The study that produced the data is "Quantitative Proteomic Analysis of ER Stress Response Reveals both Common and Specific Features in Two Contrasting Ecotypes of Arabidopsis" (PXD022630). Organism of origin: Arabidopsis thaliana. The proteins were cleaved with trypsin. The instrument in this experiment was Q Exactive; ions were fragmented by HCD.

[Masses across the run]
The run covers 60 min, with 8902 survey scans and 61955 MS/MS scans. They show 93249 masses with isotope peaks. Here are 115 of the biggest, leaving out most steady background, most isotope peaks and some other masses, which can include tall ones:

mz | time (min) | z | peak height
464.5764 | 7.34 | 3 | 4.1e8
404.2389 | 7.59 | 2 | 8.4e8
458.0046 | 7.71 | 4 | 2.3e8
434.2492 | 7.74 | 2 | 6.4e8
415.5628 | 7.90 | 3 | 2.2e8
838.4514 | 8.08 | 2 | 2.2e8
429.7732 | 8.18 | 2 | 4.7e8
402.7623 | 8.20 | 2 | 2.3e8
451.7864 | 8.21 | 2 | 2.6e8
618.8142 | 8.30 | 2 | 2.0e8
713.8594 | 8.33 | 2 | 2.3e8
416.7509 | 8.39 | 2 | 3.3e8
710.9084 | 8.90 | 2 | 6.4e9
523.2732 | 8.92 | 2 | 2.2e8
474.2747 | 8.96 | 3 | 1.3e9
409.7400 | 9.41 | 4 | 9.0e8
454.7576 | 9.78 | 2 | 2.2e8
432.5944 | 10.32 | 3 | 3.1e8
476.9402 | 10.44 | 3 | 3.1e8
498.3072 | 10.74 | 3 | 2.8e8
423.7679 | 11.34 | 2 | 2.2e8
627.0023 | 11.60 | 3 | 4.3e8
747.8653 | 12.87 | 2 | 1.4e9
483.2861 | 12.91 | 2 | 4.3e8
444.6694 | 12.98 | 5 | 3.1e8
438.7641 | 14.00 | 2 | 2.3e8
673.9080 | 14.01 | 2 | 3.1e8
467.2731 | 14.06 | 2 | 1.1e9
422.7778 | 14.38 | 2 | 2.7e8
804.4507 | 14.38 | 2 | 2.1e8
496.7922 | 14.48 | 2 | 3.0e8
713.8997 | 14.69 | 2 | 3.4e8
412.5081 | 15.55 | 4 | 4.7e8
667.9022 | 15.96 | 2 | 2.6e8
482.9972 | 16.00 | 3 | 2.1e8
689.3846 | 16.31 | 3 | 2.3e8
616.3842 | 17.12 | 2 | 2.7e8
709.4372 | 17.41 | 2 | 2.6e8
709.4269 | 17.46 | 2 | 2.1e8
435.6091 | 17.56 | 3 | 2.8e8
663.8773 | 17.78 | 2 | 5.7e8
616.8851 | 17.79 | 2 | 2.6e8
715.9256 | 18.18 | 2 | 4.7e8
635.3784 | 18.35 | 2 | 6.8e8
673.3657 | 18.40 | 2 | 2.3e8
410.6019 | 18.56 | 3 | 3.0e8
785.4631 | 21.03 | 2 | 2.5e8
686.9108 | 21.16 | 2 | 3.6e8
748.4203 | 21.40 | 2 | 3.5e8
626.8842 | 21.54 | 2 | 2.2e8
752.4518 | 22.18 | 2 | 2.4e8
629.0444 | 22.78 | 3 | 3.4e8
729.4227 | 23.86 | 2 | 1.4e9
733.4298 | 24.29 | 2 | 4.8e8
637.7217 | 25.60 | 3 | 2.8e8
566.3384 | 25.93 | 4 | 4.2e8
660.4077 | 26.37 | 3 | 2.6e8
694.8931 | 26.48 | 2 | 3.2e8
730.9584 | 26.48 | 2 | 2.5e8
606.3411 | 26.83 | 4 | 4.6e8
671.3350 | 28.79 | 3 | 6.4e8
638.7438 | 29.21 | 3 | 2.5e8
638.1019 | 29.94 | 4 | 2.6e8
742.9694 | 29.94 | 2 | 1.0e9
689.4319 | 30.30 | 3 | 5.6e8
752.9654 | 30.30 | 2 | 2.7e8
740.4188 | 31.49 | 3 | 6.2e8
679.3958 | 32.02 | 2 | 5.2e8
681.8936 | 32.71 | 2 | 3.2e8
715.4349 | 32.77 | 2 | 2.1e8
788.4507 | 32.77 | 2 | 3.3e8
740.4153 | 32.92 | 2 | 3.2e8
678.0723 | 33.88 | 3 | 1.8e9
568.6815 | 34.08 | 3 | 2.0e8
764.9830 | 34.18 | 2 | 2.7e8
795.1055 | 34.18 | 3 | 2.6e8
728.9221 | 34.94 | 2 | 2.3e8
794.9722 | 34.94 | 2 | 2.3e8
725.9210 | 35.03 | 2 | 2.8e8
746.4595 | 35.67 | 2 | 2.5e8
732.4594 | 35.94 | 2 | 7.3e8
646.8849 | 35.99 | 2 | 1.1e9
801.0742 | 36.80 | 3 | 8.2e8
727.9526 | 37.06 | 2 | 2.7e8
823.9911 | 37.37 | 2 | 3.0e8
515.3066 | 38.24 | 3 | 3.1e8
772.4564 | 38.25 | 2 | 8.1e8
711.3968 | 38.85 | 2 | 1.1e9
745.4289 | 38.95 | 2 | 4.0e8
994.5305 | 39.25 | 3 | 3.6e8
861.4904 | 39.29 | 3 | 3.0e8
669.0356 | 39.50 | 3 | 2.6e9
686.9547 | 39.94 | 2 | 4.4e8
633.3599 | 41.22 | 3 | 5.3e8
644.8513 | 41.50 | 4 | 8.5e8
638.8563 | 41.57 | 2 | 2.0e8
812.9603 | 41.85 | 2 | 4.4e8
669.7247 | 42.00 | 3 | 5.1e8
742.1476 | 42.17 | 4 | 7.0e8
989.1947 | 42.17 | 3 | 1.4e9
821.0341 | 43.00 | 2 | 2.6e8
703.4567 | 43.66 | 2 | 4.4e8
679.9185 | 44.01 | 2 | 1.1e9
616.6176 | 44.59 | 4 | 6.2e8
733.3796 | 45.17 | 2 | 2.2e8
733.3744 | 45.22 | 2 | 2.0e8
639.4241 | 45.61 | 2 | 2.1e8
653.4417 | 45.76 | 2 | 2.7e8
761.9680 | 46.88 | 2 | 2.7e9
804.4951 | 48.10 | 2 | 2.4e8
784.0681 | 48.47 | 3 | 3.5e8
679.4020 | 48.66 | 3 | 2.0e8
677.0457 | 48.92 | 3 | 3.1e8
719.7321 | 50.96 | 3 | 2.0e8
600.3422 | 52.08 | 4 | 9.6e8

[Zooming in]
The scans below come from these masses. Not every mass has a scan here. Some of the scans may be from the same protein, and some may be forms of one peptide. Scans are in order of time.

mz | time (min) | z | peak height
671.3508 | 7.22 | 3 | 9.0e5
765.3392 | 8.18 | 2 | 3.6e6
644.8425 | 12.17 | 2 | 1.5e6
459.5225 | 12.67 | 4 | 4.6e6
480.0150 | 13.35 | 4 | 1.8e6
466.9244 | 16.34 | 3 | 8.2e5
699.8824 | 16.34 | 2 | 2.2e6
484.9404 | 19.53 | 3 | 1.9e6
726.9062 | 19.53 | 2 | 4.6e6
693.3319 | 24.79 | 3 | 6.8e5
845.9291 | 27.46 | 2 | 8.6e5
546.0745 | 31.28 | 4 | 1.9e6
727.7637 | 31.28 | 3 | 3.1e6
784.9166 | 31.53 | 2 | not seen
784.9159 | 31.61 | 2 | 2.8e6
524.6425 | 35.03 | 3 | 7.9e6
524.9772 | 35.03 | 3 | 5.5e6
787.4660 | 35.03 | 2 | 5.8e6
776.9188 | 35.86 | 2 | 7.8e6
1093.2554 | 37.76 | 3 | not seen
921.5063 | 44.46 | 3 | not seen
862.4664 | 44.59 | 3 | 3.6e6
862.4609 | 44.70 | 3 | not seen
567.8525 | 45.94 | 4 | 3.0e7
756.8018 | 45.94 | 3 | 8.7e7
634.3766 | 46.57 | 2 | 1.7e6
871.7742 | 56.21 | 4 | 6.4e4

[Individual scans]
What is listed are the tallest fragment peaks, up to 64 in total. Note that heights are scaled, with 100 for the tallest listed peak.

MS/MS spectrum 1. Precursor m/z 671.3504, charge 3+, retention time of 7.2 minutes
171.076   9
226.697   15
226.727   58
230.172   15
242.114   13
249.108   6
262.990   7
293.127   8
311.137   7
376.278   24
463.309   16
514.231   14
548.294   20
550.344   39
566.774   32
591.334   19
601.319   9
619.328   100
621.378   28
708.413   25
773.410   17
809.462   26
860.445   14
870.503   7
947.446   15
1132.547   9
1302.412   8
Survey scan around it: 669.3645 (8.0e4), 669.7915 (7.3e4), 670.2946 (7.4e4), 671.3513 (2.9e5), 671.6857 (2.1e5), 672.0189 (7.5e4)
Top hit: (+229.16)-SSGSAPGSSNAATSASSK(+229.16) (confidence 0.90)
Source protein: Pre-mRNA-splicing factor 18 (AT9943_LOCUS193, A0A7G2DN75)
Ions assigned:
230.172 tag ion
242.114 int PGS
376.278 y1
463.309 y2
514.231 int PGSSNA
548.294 b4
550.344 y3
591.334 a5
601.319 b5-H2O
619.328 b5
621.378 y4
708.413 y5
773.410 b7
809.462 y6
860.445 b8
1132.547 b11

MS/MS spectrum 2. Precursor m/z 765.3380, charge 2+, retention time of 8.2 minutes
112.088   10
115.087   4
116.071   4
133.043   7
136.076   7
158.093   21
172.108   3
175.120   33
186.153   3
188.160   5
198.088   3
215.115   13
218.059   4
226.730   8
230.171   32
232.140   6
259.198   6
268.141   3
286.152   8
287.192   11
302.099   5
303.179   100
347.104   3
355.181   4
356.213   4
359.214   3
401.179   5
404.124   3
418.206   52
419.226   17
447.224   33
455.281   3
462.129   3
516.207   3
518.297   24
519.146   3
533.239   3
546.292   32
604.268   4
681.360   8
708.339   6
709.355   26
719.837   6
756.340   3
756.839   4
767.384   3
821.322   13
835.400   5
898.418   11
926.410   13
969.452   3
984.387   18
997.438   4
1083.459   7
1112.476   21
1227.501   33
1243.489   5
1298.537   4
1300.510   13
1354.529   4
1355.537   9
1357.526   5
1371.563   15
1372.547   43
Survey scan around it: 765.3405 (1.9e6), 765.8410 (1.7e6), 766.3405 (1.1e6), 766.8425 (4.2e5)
Top hit: (+229.16)-GC(+57.02)VYGC(+57.02)ADDAGR (confidence 0.90)
Source protein: Starch synthase 3, chloroplastic/amyloplastic (SS3, F4IAG2)
Ions assigned:
112.088 R-NH3 immonium
133.043 C(cam) immonium
136.076 Y immonium
158.093 y1-NH3
175.120 y1
215.115 y2-NH3
218.059 int GC(+57.02)
230.171 tag ion
232.140 y2
259.198 a1
286.152 y3-NH3
287.192 b1
302.099 int ADD
303.179 y3
347.104 int C(+57.02)AD
401.179 y4-NH3
404.124 int GC(+57.02)AD
418.206 y4
419.226 a2
447.224 b2
462.129 int C(+57.02)ADD
516.207 y5-NH3
518.297 a3
533.239 y5
546.292 b3
604.268 y6
681.360 a4
709.355 b4
756.340 precursor-H2O++
756.839 precursor-H2O++ isotope
821.322 y8
898.418 a6
926.410 b6
969.452 a7
984.387 y9
997.438 b7
1083.459 y10
1112.476 b8
1227.501 b9
1243.489 y11
1298.537 b10

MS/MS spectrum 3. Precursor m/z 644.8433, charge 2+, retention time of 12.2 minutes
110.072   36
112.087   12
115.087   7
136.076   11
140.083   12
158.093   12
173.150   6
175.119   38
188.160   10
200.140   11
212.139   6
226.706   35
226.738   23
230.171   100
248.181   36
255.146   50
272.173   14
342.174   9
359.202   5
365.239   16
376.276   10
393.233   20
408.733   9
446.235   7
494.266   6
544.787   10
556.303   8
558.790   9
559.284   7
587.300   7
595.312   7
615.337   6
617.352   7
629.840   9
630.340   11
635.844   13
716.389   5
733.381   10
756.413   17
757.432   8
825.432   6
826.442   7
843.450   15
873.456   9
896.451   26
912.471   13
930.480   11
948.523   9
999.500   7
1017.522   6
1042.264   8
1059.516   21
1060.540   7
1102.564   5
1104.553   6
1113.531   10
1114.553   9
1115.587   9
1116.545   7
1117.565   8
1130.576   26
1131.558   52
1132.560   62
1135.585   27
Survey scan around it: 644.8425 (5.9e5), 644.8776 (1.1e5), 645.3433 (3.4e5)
Top hit: (+229.16)-YYSISSSPR (confidence 0.99)
Source protein: NADPH--cytochrome P450 reductase 1 (ATR1, Q9SB48)
Ions assigned:
112.087 R-NH3 immonium
136.076 Y immonium
158.093 y1-NH3
175.119 y1
230.171 tag ion
255.146 y2-NH3
272.173 y2
342.174 y3-NH3
359.202 y3
365.239 a1
393.233 b1
446.235 y4
556.303 b2
615.337 a3
635.844 precursor-H2O++
733.381 y7
756.413 b4
825.432 b5-H2O
843.450 b5
896.451 y8
912.471 b6-H2O
930.480 b6
999.500 b7-H2O
1017.522 b7
1114.553 b8

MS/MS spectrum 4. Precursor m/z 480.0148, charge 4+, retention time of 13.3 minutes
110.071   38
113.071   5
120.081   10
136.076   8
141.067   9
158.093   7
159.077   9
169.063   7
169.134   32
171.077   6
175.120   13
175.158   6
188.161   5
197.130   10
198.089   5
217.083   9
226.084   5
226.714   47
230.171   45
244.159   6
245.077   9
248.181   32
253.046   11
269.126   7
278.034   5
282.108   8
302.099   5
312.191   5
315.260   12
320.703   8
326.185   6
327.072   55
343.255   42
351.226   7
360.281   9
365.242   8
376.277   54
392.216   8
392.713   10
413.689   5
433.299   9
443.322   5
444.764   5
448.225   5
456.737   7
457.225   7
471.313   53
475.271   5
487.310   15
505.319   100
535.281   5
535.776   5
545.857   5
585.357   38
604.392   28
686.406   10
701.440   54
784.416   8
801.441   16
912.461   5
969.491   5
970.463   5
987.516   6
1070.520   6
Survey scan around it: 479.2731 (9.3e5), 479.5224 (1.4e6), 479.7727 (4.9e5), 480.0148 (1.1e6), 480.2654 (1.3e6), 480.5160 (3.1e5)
Top hit: (+229.16)-LQNTDEGTQPVEK(+229.16) (confidence 0.90)
Source protein: Protein TIC 62, chloroplastic (TIC62, Q8H0U5)
Ions assigned:
141.067 int GT-H2O
159.077 int GT
169.134 int PV-CO
197.130 int PV
217.083 int TD
230.171 tag ion
244.159 y2-H2O++
245.077 int DE
302.099 int DEG
315.260 a1
343.255 b1
351.226 y4++
376.277 y1
443.322 a2
471.313 b2
487.310 y2-H2O
505.319 y2
585.357 b3
604.392 y3
686.406 b4
701.440 y4
784.416 b5-NH3
801.441 b5
912.461 b6-H2O
969.491 b7-H2O
970.463 b7-NH3
987.516 b7
1070.520 b8-H2O

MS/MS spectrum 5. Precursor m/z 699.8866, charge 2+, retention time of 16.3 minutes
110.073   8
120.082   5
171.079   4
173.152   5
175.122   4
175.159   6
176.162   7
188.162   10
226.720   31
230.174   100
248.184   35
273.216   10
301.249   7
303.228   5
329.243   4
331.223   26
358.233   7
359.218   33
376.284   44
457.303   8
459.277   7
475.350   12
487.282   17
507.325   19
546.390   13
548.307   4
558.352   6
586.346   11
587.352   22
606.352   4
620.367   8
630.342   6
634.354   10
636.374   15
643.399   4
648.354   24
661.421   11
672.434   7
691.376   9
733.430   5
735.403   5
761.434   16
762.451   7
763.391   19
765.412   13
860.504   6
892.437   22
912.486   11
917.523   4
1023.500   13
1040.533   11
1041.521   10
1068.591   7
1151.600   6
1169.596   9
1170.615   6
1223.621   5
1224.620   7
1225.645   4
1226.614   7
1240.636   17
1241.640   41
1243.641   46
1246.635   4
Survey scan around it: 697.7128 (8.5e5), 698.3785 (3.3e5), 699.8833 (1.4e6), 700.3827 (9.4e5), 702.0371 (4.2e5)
Top hit: (+229.16)-EQFEEMK(+229.16) (confidence 0.99)
Source protein: Pentatricopeptide repeat-containing protein At1g74850, chloroplastic (PTAC2, Q9S7Q2)
Ions assigned:
120.082 F immonium
230.174 tag ion
331.223 a1
359.218 b1
376.284 y1
459.277 a2
487.282 b2
507.325 y2
606.352 a3
634.354 b3
636.374 y3
691.376 precursor-NH3++
735.403 a4
763.391 b4
765.412 y4
892.437 b5
912.486 y5
1023.500 b6
1040.533 y6
1041.521 y6 isotope

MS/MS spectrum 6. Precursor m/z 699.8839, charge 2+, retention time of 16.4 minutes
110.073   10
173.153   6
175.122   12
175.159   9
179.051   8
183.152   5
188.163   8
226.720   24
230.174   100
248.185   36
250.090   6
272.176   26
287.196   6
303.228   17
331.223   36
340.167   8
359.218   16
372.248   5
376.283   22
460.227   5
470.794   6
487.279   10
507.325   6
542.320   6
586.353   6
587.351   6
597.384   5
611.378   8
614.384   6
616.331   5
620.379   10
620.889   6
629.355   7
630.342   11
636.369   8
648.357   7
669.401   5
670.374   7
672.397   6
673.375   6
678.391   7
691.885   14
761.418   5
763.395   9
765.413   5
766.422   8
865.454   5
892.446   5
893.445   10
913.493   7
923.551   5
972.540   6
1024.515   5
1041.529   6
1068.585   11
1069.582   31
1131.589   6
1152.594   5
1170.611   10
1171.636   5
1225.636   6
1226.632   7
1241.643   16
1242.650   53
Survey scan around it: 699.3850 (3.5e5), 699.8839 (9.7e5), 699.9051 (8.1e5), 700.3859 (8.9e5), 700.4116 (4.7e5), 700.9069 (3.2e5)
The same precursor as scan 5 and at about the same time. The peaks in common include scan 5's b1, b2, b4, b5, y1, y2, y3 and y4.
Top hit: (+229.16)-EQFEEMK(+229.16) (confidence 0.99)
Source protein: Pentatricopeptide repeat-containing protein At1g74850, chloroplastic (PTAC2, Q9S7Q2)
Ions assigned:
230.174 tag ion
331.223 a1
359.218 b1
376.283 y1
487.279 b2
507.325 y2
636.369 y3
763.395 b4
765.413 y4
892.446 b5

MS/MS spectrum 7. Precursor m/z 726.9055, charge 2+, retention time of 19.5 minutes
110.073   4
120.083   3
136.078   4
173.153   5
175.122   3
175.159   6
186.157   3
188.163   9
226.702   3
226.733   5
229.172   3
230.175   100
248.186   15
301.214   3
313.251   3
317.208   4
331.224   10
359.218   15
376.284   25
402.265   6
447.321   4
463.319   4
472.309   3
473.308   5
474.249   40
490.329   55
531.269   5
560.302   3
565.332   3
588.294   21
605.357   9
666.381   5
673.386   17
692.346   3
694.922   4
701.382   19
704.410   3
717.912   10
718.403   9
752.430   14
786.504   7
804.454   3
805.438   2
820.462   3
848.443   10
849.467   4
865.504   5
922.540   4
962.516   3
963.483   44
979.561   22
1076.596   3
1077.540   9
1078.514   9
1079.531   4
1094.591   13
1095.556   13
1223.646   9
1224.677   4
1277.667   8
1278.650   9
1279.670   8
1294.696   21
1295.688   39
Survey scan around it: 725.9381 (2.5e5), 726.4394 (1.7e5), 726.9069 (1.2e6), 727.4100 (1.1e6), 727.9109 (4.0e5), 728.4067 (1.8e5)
Top hit: (+229.16)-EDGGIFDNK(+229.16) (confidence 0.99)
Source protein: Starch synthase 3, chloroplastic/amyloplastic (SS3, F4IAG2)
Ions assigned:
120.083 F immonium
230.175 tag ion
331.224 a1
359.218 b1
376.284 y1
474.249 b2
490.329 y2
531.269 b3
560.302 a4
588.294 b4
605.357 y3
673.386 a5
701.382 b5
752.430 y4
922.540 y6
963.483 b7
979.561 y7
1094.591 y8

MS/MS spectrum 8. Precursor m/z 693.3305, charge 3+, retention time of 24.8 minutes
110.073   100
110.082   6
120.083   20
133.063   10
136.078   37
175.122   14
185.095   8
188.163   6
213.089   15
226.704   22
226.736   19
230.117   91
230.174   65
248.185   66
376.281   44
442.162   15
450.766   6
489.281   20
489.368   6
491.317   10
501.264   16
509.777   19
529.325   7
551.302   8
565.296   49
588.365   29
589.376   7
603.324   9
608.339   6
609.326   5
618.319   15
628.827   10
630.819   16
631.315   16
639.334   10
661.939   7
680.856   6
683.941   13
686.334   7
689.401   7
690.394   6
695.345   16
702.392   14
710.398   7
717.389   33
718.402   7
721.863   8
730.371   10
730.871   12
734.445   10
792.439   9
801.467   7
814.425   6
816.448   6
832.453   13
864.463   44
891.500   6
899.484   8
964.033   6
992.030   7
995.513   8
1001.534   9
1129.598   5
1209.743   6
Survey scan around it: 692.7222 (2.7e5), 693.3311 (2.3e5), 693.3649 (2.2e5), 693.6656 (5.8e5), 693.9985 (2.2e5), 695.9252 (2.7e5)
Top hit: (+229.16)-EAMGVFHQMQAAGC(+57.02)TPN (confidence 0.99)
Source protein: Pentatricopeptide repeat-containing protein At1g74850, chloroplastic (PTAC2, Q9S7Q2)
Ions assigned:
110.073 H immonium
120.083 F immonium
133.063 y1
213.089 y2-NH3
230.117 y2
230.174 tag ion
501.264 b7++
565.296 b8++
618.319 b4
630.819 b9++
631.315 b9++ isotope
686.334 b10-NH3++
689.401 a5
690.394 a5 isotope
717.389 b5
718.402 b5 isotope
721.863 b11-NH3++
730.371 b11++
730.871 b11++ isotope
864.463 b6
1001.534 b7
1129.598 b8

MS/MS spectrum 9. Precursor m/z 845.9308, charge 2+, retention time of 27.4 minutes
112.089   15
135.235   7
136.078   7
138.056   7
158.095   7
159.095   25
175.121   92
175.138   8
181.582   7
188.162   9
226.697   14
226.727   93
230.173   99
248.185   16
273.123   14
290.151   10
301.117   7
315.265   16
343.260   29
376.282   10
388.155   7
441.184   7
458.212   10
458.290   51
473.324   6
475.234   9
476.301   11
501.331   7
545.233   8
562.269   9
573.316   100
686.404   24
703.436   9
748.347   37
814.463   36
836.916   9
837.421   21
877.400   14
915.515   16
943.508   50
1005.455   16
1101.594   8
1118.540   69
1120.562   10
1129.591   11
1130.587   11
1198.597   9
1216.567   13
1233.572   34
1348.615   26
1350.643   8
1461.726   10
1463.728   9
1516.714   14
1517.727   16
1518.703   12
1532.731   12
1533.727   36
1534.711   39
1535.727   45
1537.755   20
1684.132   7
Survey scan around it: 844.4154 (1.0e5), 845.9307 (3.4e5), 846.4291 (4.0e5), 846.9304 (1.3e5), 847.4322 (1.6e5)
Top hit: (+229.16)-LN(+0.98)DLQEWSGQDR (confidence 0.99)
Source protein: Pyrroline-5-carboxylate reductase (PROC1, P54904)
Ions assigned:
112.089 R-NH3 immonium
158.095 y1-NH3
159.095 W immonium
175.121 y1
230.173 tag ion
273.123 y2-NH3
290.151 y2
301.117 int GQD
315.265 a1
343.260 b1
388.155 int SGQD
458.212 y4-NH3
458.290 b2
475.234 y4
545.233 y5-NH3
562.269 y5
573.316 b3
686.404 b4
748.347 y6
814.463 b5
836.916 precursor-H2O++
837.421 precursor-NH3++
877.400 y7
915.515 a6
943.508 b6
1005.455 y8
1101.594 a7
1118.540 y9
1129.591 b7
1130.587 b7 isotope
1233.572 y10

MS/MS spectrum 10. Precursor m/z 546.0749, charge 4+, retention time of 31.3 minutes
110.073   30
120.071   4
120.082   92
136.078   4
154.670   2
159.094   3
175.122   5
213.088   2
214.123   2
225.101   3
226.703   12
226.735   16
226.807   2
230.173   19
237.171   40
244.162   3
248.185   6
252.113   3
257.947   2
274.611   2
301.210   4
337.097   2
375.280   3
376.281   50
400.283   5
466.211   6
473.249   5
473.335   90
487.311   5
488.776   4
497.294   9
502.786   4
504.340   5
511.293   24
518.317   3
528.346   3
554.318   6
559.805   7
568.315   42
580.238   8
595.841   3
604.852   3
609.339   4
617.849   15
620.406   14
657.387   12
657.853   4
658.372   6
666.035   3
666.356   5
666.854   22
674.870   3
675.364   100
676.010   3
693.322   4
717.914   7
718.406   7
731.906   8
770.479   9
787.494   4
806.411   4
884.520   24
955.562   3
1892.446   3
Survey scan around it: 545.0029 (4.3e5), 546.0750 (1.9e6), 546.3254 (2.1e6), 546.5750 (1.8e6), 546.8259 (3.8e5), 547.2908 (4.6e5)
Top hit: (+229.16)-AVQELNHNVDIVFPK(+229.16) (confidence 0.99)
Source protein: Starch synthase 3, chloroplastic/amyloplastic (SS3, F4IAG2)
Ions assigned:
110.073 H immonium
120.082 F immonium
214.123 int NV
230.173 tag ion
237.171 y2++
252.113 int NH
301.210 b1
376.281 y1
400.283 b2
466.211 int HNVD
473.335 y2
511.293 b7++
528.346 b3
559.805 b8-NH3++
568.315 b8++
609.339 b9-NH3++
617.849 b9++
620.406 y3
657.387 b4
666.356 b10-H2O++
666.854 b10-NH3++
675.364 b10++
731.906 b11++
770.479 b5
884.520 b6

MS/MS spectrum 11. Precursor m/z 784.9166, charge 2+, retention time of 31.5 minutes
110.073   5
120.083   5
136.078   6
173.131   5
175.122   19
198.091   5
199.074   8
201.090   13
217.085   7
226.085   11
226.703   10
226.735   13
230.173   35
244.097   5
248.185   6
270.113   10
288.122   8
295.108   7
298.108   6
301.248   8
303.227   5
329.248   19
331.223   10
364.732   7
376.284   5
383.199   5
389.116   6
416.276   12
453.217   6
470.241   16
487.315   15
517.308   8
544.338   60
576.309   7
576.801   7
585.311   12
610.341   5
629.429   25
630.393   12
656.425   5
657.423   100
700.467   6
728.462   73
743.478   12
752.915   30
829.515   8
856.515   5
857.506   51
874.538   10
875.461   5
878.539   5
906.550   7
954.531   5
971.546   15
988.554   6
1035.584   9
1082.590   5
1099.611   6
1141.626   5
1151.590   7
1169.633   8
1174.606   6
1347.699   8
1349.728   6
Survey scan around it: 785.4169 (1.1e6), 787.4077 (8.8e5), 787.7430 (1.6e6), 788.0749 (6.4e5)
Top hit: (+229.16)-TWILYEPM(+15.99)DR (confidence 0.90)
Source protein: NADH-ubiquinone oxidoreductase chain 2 (ND2, O05000)
Ions assigned:
136.078 Y immonium
175.122 y1
230.173 tag ion
303.227 a1
331.223 b1
470.241 y4-CH4SO
517.308 b2
630.393 b3
743.478 b4
752.915 precursor-CH4SO++
878.539 a5
906.550 b5
1035.584 b6
1174.606 y9-CH4SO

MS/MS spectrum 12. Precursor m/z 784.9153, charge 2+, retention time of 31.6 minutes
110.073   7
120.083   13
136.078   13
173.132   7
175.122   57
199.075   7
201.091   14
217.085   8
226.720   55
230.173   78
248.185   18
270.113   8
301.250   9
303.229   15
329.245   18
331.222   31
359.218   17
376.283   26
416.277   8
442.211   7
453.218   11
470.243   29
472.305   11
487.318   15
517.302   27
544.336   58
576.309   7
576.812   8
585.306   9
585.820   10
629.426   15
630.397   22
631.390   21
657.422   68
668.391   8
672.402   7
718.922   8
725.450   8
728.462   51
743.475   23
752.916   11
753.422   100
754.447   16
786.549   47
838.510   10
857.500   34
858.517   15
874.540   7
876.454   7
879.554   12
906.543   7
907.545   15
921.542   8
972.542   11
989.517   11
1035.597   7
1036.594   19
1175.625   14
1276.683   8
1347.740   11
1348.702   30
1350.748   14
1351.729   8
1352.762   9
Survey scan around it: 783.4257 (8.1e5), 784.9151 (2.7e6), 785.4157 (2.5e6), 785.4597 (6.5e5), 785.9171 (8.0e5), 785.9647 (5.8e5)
Same precursor as scan 11 and at about the same time. Recurring here: scan 11's b1, b2, b3, b4, b5, b6 and y1.
Top hit: (+229.16)-TWILYEPM(+15.99)DR (confidence 0.99)
Source protein: NADH-ubiquinone oxidoreductase chain 2 (ND2, O05000)
Ions assigned:
136.078 Y immonium
175.122 y1
230.173 tag ion
303.229 a1
331.222 b1
470.243 y4-CH4SO
517.302 b2
630.397 b3
743.475 b4
752.916 precursor-CH4SO++
906.543 b5
1035.597 b6

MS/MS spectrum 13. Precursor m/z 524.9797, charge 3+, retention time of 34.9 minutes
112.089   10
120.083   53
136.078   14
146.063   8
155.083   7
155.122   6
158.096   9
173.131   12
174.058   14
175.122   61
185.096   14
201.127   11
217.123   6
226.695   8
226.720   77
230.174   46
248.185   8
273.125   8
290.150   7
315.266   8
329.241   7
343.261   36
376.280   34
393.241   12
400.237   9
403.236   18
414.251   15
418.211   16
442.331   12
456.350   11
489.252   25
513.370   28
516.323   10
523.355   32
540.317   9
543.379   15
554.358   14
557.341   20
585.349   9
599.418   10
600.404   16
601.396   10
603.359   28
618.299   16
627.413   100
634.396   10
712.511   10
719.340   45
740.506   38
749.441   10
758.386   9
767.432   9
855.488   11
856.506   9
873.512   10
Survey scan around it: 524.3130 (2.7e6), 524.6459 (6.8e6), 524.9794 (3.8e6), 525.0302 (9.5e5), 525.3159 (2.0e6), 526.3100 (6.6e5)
Top hit: (+229.16)-LVANLITEAGADR as its M+1 isotope (confidence 0.99)
Source protein: Ribose-phosphate pyrophosphokinase 1, chloroplastic (PRS1, Q42581) (or a close relative)
Ions assigned:
112.089 R-NH3 immonium
158.096 y1-NH3
175.122 y1
230.174 tag ion
273.125 y2-NH3
290.150 y2
315.266 a1
343.261 b1
418.211 y4
442.331 b2
489.252 y5
513.370 b3
599.418 a4
618.299 y6
627.413 b4
712.511 a5
719.340 y7
740.506 b5

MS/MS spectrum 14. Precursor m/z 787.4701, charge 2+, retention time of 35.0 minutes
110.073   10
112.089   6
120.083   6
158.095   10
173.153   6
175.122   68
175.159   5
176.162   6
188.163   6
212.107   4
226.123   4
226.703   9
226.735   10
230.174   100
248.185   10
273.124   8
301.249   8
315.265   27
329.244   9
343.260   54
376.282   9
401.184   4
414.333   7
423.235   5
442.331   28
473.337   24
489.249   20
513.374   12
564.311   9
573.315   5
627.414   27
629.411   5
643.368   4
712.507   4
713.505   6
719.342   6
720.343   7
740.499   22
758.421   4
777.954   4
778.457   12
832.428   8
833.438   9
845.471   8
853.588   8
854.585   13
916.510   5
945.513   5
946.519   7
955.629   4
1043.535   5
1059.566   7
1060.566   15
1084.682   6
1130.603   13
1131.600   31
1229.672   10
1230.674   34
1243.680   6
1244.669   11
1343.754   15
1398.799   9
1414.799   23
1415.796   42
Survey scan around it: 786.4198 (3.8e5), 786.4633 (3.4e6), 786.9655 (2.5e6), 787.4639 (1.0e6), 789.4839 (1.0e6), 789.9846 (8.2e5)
Top hit: (+229.16)-LVANLITEAGADR as its M+2 isotope (confidence 0.99)
Source protein: Ribose-phosphate pyrophosphokinase 1, chloroplastic (PRS1, Q42581) (or a close relative)
Ions assigned:
112.089 R-NH3 immonium
158.095 y1-NH3
175.122 y1
230.174 tag ion
273.124 y2-NH3
315.265 a1
343.260 b1
401.184 y4-NH3
414.333 a2
442.331 b2
489.249 y5
513.374 b3
627.414 b4
712.507 a5
713.505 a5 isotope
719.342 y7
720.343 y7 isotope
740.499 b5
777.954 precursor-NH3++
778.457 precursor-NH3++ isotope
832.428 y8
833.438 y8 isotope
853.588 b6
854.585 b6 isotope
945.513 y9
946.519 y9 isotope
1059.566 y10
1060.566 y10 isotope
1130.603 y11
1131.600 y11 isotope
1229.672 y12
1230.674 y12 isotope

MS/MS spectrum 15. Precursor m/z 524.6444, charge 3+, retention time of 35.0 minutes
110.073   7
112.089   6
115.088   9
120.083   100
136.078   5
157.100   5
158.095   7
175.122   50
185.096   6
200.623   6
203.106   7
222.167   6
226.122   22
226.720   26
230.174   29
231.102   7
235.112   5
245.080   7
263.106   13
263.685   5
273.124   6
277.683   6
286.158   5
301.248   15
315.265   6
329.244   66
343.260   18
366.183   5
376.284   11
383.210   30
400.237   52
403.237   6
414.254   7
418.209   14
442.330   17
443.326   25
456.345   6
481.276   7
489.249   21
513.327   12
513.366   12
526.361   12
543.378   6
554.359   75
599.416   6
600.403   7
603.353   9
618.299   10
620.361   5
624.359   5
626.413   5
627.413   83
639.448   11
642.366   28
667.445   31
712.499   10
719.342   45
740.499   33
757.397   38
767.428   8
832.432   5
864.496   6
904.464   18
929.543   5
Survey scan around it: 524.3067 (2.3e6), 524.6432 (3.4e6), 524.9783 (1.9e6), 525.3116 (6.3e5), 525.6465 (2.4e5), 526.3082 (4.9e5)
Top hit: (+229.16)-LVANLITEAGADR (confidence 0.99)
Source protein: Ribose-phosphate pyrophosphokinase 1, chloroplastic (PRS1, Q42581) (or a close relative)
Ions assigned:
112.089 R-NH3 immonium
158.095 y1-NH3
175.122 y1
230.174 tag ion
273.124 y2-NH3
315.265 a1
343.260 b1
418.209 y4
442.330 b2
489.249 y5
513.366 b3
599.416 a4
618.299 y6
627.413 b4
712.499 a5
719.342 y7
740.499 b5
832.432 y8
Probably co-isolated: (+229.16)-VPQLFDEIPQR [z=3] - y3 400.237, y4 513.327, b3 554.359, y5 642.366, b4 667.445, y6 757.397, y7 904.464, b6 929.543

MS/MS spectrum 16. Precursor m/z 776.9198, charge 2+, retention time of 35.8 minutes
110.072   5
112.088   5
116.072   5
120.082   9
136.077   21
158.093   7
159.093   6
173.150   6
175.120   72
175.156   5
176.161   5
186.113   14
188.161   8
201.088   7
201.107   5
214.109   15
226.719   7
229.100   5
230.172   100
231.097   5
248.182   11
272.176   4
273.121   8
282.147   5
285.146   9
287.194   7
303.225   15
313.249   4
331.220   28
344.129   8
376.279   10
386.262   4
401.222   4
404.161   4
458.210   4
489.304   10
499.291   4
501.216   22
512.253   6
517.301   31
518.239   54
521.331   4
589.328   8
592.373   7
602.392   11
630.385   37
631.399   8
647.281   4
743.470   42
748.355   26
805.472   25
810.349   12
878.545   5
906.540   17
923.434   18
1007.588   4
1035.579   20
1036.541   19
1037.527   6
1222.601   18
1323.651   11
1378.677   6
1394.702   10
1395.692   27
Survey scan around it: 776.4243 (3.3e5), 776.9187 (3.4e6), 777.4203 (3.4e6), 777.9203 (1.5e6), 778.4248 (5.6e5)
Relative to scan 12, this peptide measures about 15.99 Da lighter. Shared peaks include scan 12's b1, b2, b3, b4, b5, b6 and y1.
Top hit: (+229.16)-TWILYEPMDR (confidence 0.99)
Source protein: NADH-ubiquinone oxidoreductase chain 2 (ND2, O05000)
Ions assigned:
112.088 R-NH3 immonium
136.077 Y immonium
158.093 y1-NH3
159.093 W immonium
175.120 y1
201.107 int PM-CO
229.100 int PM
230.172 tag ion
273.121 y2-NH3
303.225 a1
331.220 b1
344.129 int PMD
404.161 y3-NH3
489.304 a2
499.291 b2-H2O
501.216 y4-NH3
517.301 b2
518.239 y4
602.392 a3
630.385 b3
631.399 b3 isotope
647.281 y5
743.470 b4
810.349 y6
878.545 a5
906.540 b5
923.434 y7
1007.588 a6
1035.579 b6
1222.601 y9

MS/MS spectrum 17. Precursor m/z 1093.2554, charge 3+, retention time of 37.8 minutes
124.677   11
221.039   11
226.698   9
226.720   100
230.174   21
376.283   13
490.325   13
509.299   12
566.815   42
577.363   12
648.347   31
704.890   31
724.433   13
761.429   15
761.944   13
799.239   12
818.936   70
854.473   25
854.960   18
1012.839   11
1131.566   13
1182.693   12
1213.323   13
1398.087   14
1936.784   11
Top hit: (+229.16)-SNNK(+229.16)DDYLIDAPVSVGDGFSFSGGK(+229.16) as its M+1 isotope (confidence 0.99)
Source protein: AB hydrolase-1 domain-containing protein (AXX17_At4g14470, A0A178UU19)
Ions assigned:
230.174 tag ion
376.283 y1
490.325 y3
509.299 b5++
566.815 b6++
577.363 y4
648.347 b7++
704.890 b8++
724.433 y5
761.429 b9++
818.936 b10++
854.473 b11++
854.960 b11++ isotope

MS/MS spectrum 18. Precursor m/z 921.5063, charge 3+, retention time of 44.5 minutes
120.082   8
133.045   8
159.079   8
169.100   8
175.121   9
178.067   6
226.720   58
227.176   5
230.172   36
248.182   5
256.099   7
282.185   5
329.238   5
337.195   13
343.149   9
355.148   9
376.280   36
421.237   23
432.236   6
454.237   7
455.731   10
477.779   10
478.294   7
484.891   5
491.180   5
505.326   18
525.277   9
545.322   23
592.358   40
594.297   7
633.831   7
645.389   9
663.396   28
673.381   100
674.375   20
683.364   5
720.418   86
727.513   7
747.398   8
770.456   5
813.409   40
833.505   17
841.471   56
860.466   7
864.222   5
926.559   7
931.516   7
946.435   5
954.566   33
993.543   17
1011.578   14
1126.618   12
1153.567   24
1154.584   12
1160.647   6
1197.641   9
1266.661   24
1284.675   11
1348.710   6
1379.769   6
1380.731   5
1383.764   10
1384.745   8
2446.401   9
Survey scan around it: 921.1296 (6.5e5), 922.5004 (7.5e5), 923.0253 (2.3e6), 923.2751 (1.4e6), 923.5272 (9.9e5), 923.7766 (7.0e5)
Top hit: (+229.16)-DSIQPALGN(+0.98)ASVIIC(+57.02)C(+57.02)IGASEK(+229.16) (confidence 0.98)
Source protein: Protein TIC 62, chloroplastic (TIC62, Q8H0U5)
Ions assigned:
133.045 C(cam) immonium
159.079 int AS
169.100 int PA
227.176 int II
230.172 tag ion
282.185 int PAL
376.280 y1
432.236 b2
454.237 int PALGN(+0.98)
491.180 int C(+57.02)C(+57.02)IG
505.326 y2
525.277 int PALGN(+0.98)A
545.322 b3
592.358 y3
633.831 y9++
645.389 y4-H2O
663.396 y4
673.381 b4
674.375 b4 isotope
720.418 y5
833.505 y6
841.471 b6
926.559 a7
954.566 b7
993.543 y7
1011.578 b8
1126.618 b9
1153.567 y8
1154.584 y8 isotope
1197.641 b10
1266.661 y9
1284.675 b11
1383.764 b12
1384.745 b12 isotope

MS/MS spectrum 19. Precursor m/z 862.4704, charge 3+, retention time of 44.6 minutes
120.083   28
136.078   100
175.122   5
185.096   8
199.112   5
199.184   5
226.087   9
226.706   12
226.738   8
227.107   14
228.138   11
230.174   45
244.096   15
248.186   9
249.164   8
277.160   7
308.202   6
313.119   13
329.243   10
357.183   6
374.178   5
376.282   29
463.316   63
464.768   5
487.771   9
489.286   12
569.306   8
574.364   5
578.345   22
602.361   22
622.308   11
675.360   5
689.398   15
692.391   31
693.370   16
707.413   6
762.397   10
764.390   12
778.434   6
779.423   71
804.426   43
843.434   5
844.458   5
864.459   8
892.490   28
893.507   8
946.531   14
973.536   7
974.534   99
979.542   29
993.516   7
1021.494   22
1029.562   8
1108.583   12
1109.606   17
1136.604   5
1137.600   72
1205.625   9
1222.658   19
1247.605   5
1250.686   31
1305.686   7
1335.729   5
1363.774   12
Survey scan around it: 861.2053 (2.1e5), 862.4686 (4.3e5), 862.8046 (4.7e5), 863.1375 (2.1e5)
Top hit: (+229.16)-VC(+57.02)LSN(+0.98)GIYLLNESLSNDSK(+229.16) (confidence 0.99)
Source protein: AT5g35440/MOK9_2 (NOT10, Q93ZI7)
Ions assigned:
136.078 Y immonium
226.087 int NE-H2O
228.138 int LN
230.174 tag ion
244.096 int NE
249.164 int IY-CO
277.160 int IY
329.243 b1
357.183 int LNE
376.282 y1
463.316 y2
574.364 a3
578.345 y3
602.361 b3
675.360 y4-NH3
689.398 b4
692.391 y4
762.397 y5-NH3
779.423 y5
804.426 b5
843.434 b6-H2O
946.531 a7
974.534 b7
979.542 y7
1108.583 y8
1109.606 a8
1137.600 b8
1250.686 b9
1335.729 y10
1363.774 b10

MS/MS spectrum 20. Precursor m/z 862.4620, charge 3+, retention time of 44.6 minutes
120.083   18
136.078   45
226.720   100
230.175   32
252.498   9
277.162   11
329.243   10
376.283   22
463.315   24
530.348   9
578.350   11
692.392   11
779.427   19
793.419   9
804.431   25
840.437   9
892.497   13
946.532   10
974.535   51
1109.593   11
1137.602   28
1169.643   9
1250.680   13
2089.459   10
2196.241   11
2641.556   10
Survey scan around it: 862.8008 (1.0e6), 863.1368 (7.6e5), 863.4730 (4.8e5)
The same precursor as scan 19 and at about the same time. Recurring here: that scan's b7, b8, b9, y1, y2, y3, y4 and y5.
Top hit: (+229.16)-VC(+57.02)LSN(+0.98)GIYLLNESLSNDSK(+229.16) (confidence 0.95)
Source protein: AT5g35440/MOK9_2 (NOT10, Q93ZI7)
Ions assigned:
136.078 Y immonium
230.175 tag ion
277.162 int IY
329.243 b1
376.283 y1
463.315 y2
578.350 y3
692.392 y4
779.427 y5
804.431 b5
892.497 y6
946.532 a7
974.535 b7
1109.593 a8
1137.602 b8
1250.680 b9

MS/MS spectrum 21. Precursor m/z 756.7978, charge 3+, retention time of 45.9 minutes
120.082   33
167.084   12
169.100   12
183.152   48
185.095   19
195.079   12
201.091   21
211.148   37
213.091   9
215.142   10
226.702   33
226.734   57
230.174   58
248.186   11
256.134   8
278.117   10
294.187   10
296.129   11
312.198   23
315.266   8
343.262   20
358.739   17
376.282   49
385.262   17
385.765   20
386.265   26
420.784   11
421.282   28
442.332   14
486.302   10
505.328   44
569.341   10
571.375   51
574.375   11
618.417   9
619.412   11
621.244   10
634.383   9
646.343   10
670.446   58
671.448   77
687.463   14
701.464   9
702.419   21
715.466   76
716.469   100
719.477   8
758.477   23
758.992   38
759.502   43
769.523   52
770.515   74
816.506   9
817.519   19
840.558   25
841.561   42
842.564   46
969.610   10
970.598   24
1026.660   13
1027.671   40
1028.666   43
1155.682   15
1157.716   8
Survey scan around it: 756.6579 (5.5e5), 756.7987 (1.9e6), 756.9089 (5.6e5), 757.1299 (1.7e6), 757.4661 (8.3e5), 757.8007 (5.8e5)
Top hit: (+229.16)-IVEVVAETTAPLTPIEK(+229.16) (confidence 0.99)
Source protein: Protein TIC 62, chloroplastic (TIC62, Q8H0U5)
Ions assigned:
230.174 tag ion
294.187 int PLT-H2O
312.198 int PLT
315.266 a1
343.262 b1
376.282 y1
442.332 b2
505.328 y2
571.375 b3
618.417 y3
670.446 b4
715.466 y4
769.523 b5
840.558 b6
969.610 b7
1026.660 y7

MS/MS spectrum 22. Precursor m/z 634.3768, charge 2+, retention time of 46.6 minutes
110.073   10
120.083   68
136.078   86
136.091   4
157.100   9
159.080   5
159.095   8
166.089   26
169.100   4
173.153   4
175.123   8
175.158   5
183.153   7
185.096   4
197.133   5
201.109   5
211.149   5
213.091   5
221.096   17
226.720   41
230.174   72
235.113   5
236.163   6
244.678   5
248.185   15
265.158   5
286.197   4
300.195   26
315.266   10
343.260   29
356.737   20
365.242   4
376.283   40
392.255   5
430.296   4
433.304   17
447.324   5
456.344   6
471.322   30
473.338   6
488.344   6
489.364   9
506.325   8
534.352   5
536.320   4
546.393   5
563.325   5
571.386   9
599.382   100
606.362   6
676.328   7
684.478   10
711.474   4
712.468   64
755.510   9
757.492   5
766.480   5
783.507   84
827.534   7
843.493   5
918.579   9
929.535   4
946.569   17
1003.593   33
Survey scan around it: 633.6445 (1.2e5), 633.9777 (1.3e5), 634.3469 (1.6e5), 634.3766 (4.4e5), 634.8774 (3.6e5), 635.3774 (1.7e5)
Top hit: (+229.16)-LQQLAYGVF (confidence 0.99)
Source protein: NADPH--cytochrome P450 reductase 1 (ATR1, Q9SB48)
Ions assigned:
120.083 F immonium
136.078 Y immonium
157.100 int GV
166.089 y1
221.096 int YG
230.174 tag ion
235.113 int AY
265.158 y2
315.266 a1
343.260 b1
471.322 b2
571.386 a3
599.382 b3
684.478 a4
712.468 b4
755.510 a5
766.480 b5-NH3
783.507 b5
918.579 a6
946.569 b6
1003.593 b7

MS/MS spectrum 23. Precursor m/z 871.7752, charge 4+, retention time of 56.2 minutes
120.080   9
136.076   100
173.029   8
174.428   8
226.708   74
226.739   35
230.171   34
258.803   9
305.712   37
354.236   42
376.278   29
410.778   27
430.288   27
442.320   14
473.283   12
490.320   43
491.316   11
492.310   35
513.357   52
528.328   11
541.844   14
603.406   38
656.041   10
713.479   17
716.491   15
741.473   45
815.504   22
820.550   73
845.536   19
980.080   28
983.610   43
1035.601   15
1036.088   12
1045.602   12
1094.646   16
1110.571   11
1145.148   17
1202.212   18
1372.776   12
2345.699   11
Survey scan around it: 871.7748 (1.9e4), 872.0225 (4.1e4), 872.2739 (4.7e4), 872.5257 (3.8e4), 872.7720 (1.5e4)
Top hit: (+229.16)-LVAPPLYVLTTQTLDK(+229.16)EQGIEILNK(+229.16) (confidence 0.90)
Source protein: Eukaryotic translation initiation factor 2 subunit alpha homolog (At2g40290, Q9SIZ2)
Ions assigned:
136.076 Y immonium
230.171 tag ion
376.278 y1
442.320 b2
473.283 y2-NH3
490.320 y2
491.316 y2 isotope
513.357 b3
603.406 y3
716.491 y4
815.504 y10++
820.550 b6
845.536 y5
980.080 y13++
983.610 b7
1035.601 y14-NH3++
1036.088 y14-NH3++ isotope
1094.646 y15++
1145.148 y16++

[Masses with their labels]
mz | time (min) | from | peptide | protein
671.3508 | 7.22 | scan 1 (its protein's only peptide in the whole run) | (+229.16)-SSGSAPGSSNAATSASSK(+229.16) | Pre-mRNA-splicing factor 18 (A0A7G2DN75) (rests on one peptide)
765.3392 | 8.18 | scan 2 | (+229.16)-GC(+57.02)VYGC(+57.02)ADDAGR | SS3
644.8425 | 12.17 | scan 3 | (+229.16)-YYSISSSPR | ATR1
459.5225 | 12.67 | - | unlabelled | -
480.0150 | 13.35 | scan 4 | (+229.16)-LQNTDEGTQPVEK(+229.16) | TIC62
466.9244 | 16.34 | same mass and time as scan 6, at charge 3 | (+229.16)-EQFEEMK(+229.16) | PTAC2
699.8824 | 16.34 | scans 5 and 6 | (+229.16)-EQFEEMK(+229.16) | PTAC2
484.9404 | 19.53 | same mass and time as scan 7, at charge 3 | (+229.16)-EDGGIFDNK(+229.16) | SS3
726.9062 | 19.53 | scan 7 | (+229.16)-EDGGIFDNK(+229.16) | SS3
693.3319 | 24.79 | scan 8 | (+229.16)-EAMGVFHQMQAAGC(+57.02)TPN | PTAC2
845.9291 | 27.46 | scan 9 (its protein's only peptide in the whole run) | (+229.16)-LN(+0.98)DLQEWSGQDR | PROC1 (rests on one peptide)
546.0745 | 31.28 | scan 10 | (+229.16)-AVQELNHNVDIVFPK(+229.16) | SS3
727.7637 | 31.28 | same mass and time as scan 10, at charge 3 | (+229.16)-AVQELNHNVDIVFPK(+229.16) | SS3
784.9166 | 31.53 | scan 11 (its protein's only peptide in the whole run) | (+229.16)-TWILYEPM(+15.99)DR | ND2 (rests on one peptide)
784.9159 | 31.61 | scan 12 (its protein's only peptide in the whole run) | (+229.16)-TWILYEPM(+15.99)DR | ND2 (rests on one peptide)
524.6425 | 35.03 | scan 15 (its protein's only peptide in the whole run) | (+229.16)-LVANLITEAGADR | PRS1 (or a close relative) (rests on one peptide)
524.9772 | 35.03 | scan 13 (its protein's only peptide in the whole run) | (+229.16)-LVANLITEAGADR as its M+1 isotope | PRS1 (or a close relative) (rests on one peptide)
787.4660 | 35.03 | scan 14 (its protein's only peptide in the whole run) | (+229.16)-LVANLITEAGADR as its M+2 isotope | PRS1 (or a close relative) (rests on one peptide)
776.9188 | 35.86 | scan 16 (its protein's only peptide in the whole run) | (+229.16)-TWILYEPMDR | ND2 (rests on one peptide)
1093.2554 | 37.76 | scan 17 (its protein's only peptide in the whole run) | (+229.16)-SNNK(+229.16)DDYLIDAPVSVGDGFSFSGGK(+229.16) as its M+1 isotope | AB hydrolase-1 domain-containing protein (A0A178UU19) (rests on one peptide)
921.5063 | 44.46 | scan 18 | (+229.16)-DSIQPALGN(+0.98)ASVIIC(+57.02)C(+57.02)IGASEK(+229.16) | TIC62
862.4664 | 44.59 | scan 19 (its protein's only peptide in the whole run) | (+229.16)-VC(+57.02)LSN(+0.98)GIYLLNESLSNDSK(+229.16) | NOT10 (rests on one peptide)
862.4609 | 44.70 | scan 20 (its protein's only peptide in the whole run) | (+229.16)-VC(+57.02)LSN(+0.98)GIYLLNESLSNDSK(+229.16) | NOT10 (rests on one peptide)
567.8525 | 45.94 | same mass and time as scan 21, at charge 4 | (+229.16)-IVEVVAETTAPLTPIEK(+229.16) | TIC62
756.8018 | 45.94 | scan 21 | (+229.16)-IVEVVAETTAPLTPIEK(+229.16) | TIC62
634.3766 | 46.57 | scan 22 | (+229.16)-LQQLAYGVF | ATR1
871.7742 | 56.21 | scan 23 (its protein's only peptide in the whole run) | (+229.16)-LVAPPLYVLTTQTLDK(+229.16)EQGIEILNK(+229.16) | At2g40290 (rests on one peptide)

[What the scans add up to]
- Scans 2, 7 and 10: 3 peptides of Starch synthase 3, chloroplastic/amyloplastic (SS3, F4IAG2). These scans cover residues 567-575, 622-636 and 686-697 of its 1042 residues.
- Scans 3 and 22: 2 peptides of NADPH--cytochrome P450 reductase 1 (ATR1, Q9SB48). These scans cover residues 174-182 and 471-479 of its 692 residues.
- Scans 4, 18 and 21: 3 peptides of Protein TIC 62, chloroplastic (TIC62, Q8H0U5). These scans cover residues 130-142, 154-175 and 305-321 of its 641 residues.
- Scans 5, 6 and 8: 2 peptides of Pentatricopeptide repeat-containing protein At1g74850, chloroplastic (PTAC2, Q9S7Q2). These scans cover residues 335-351 and 583-589 of its 862 residues.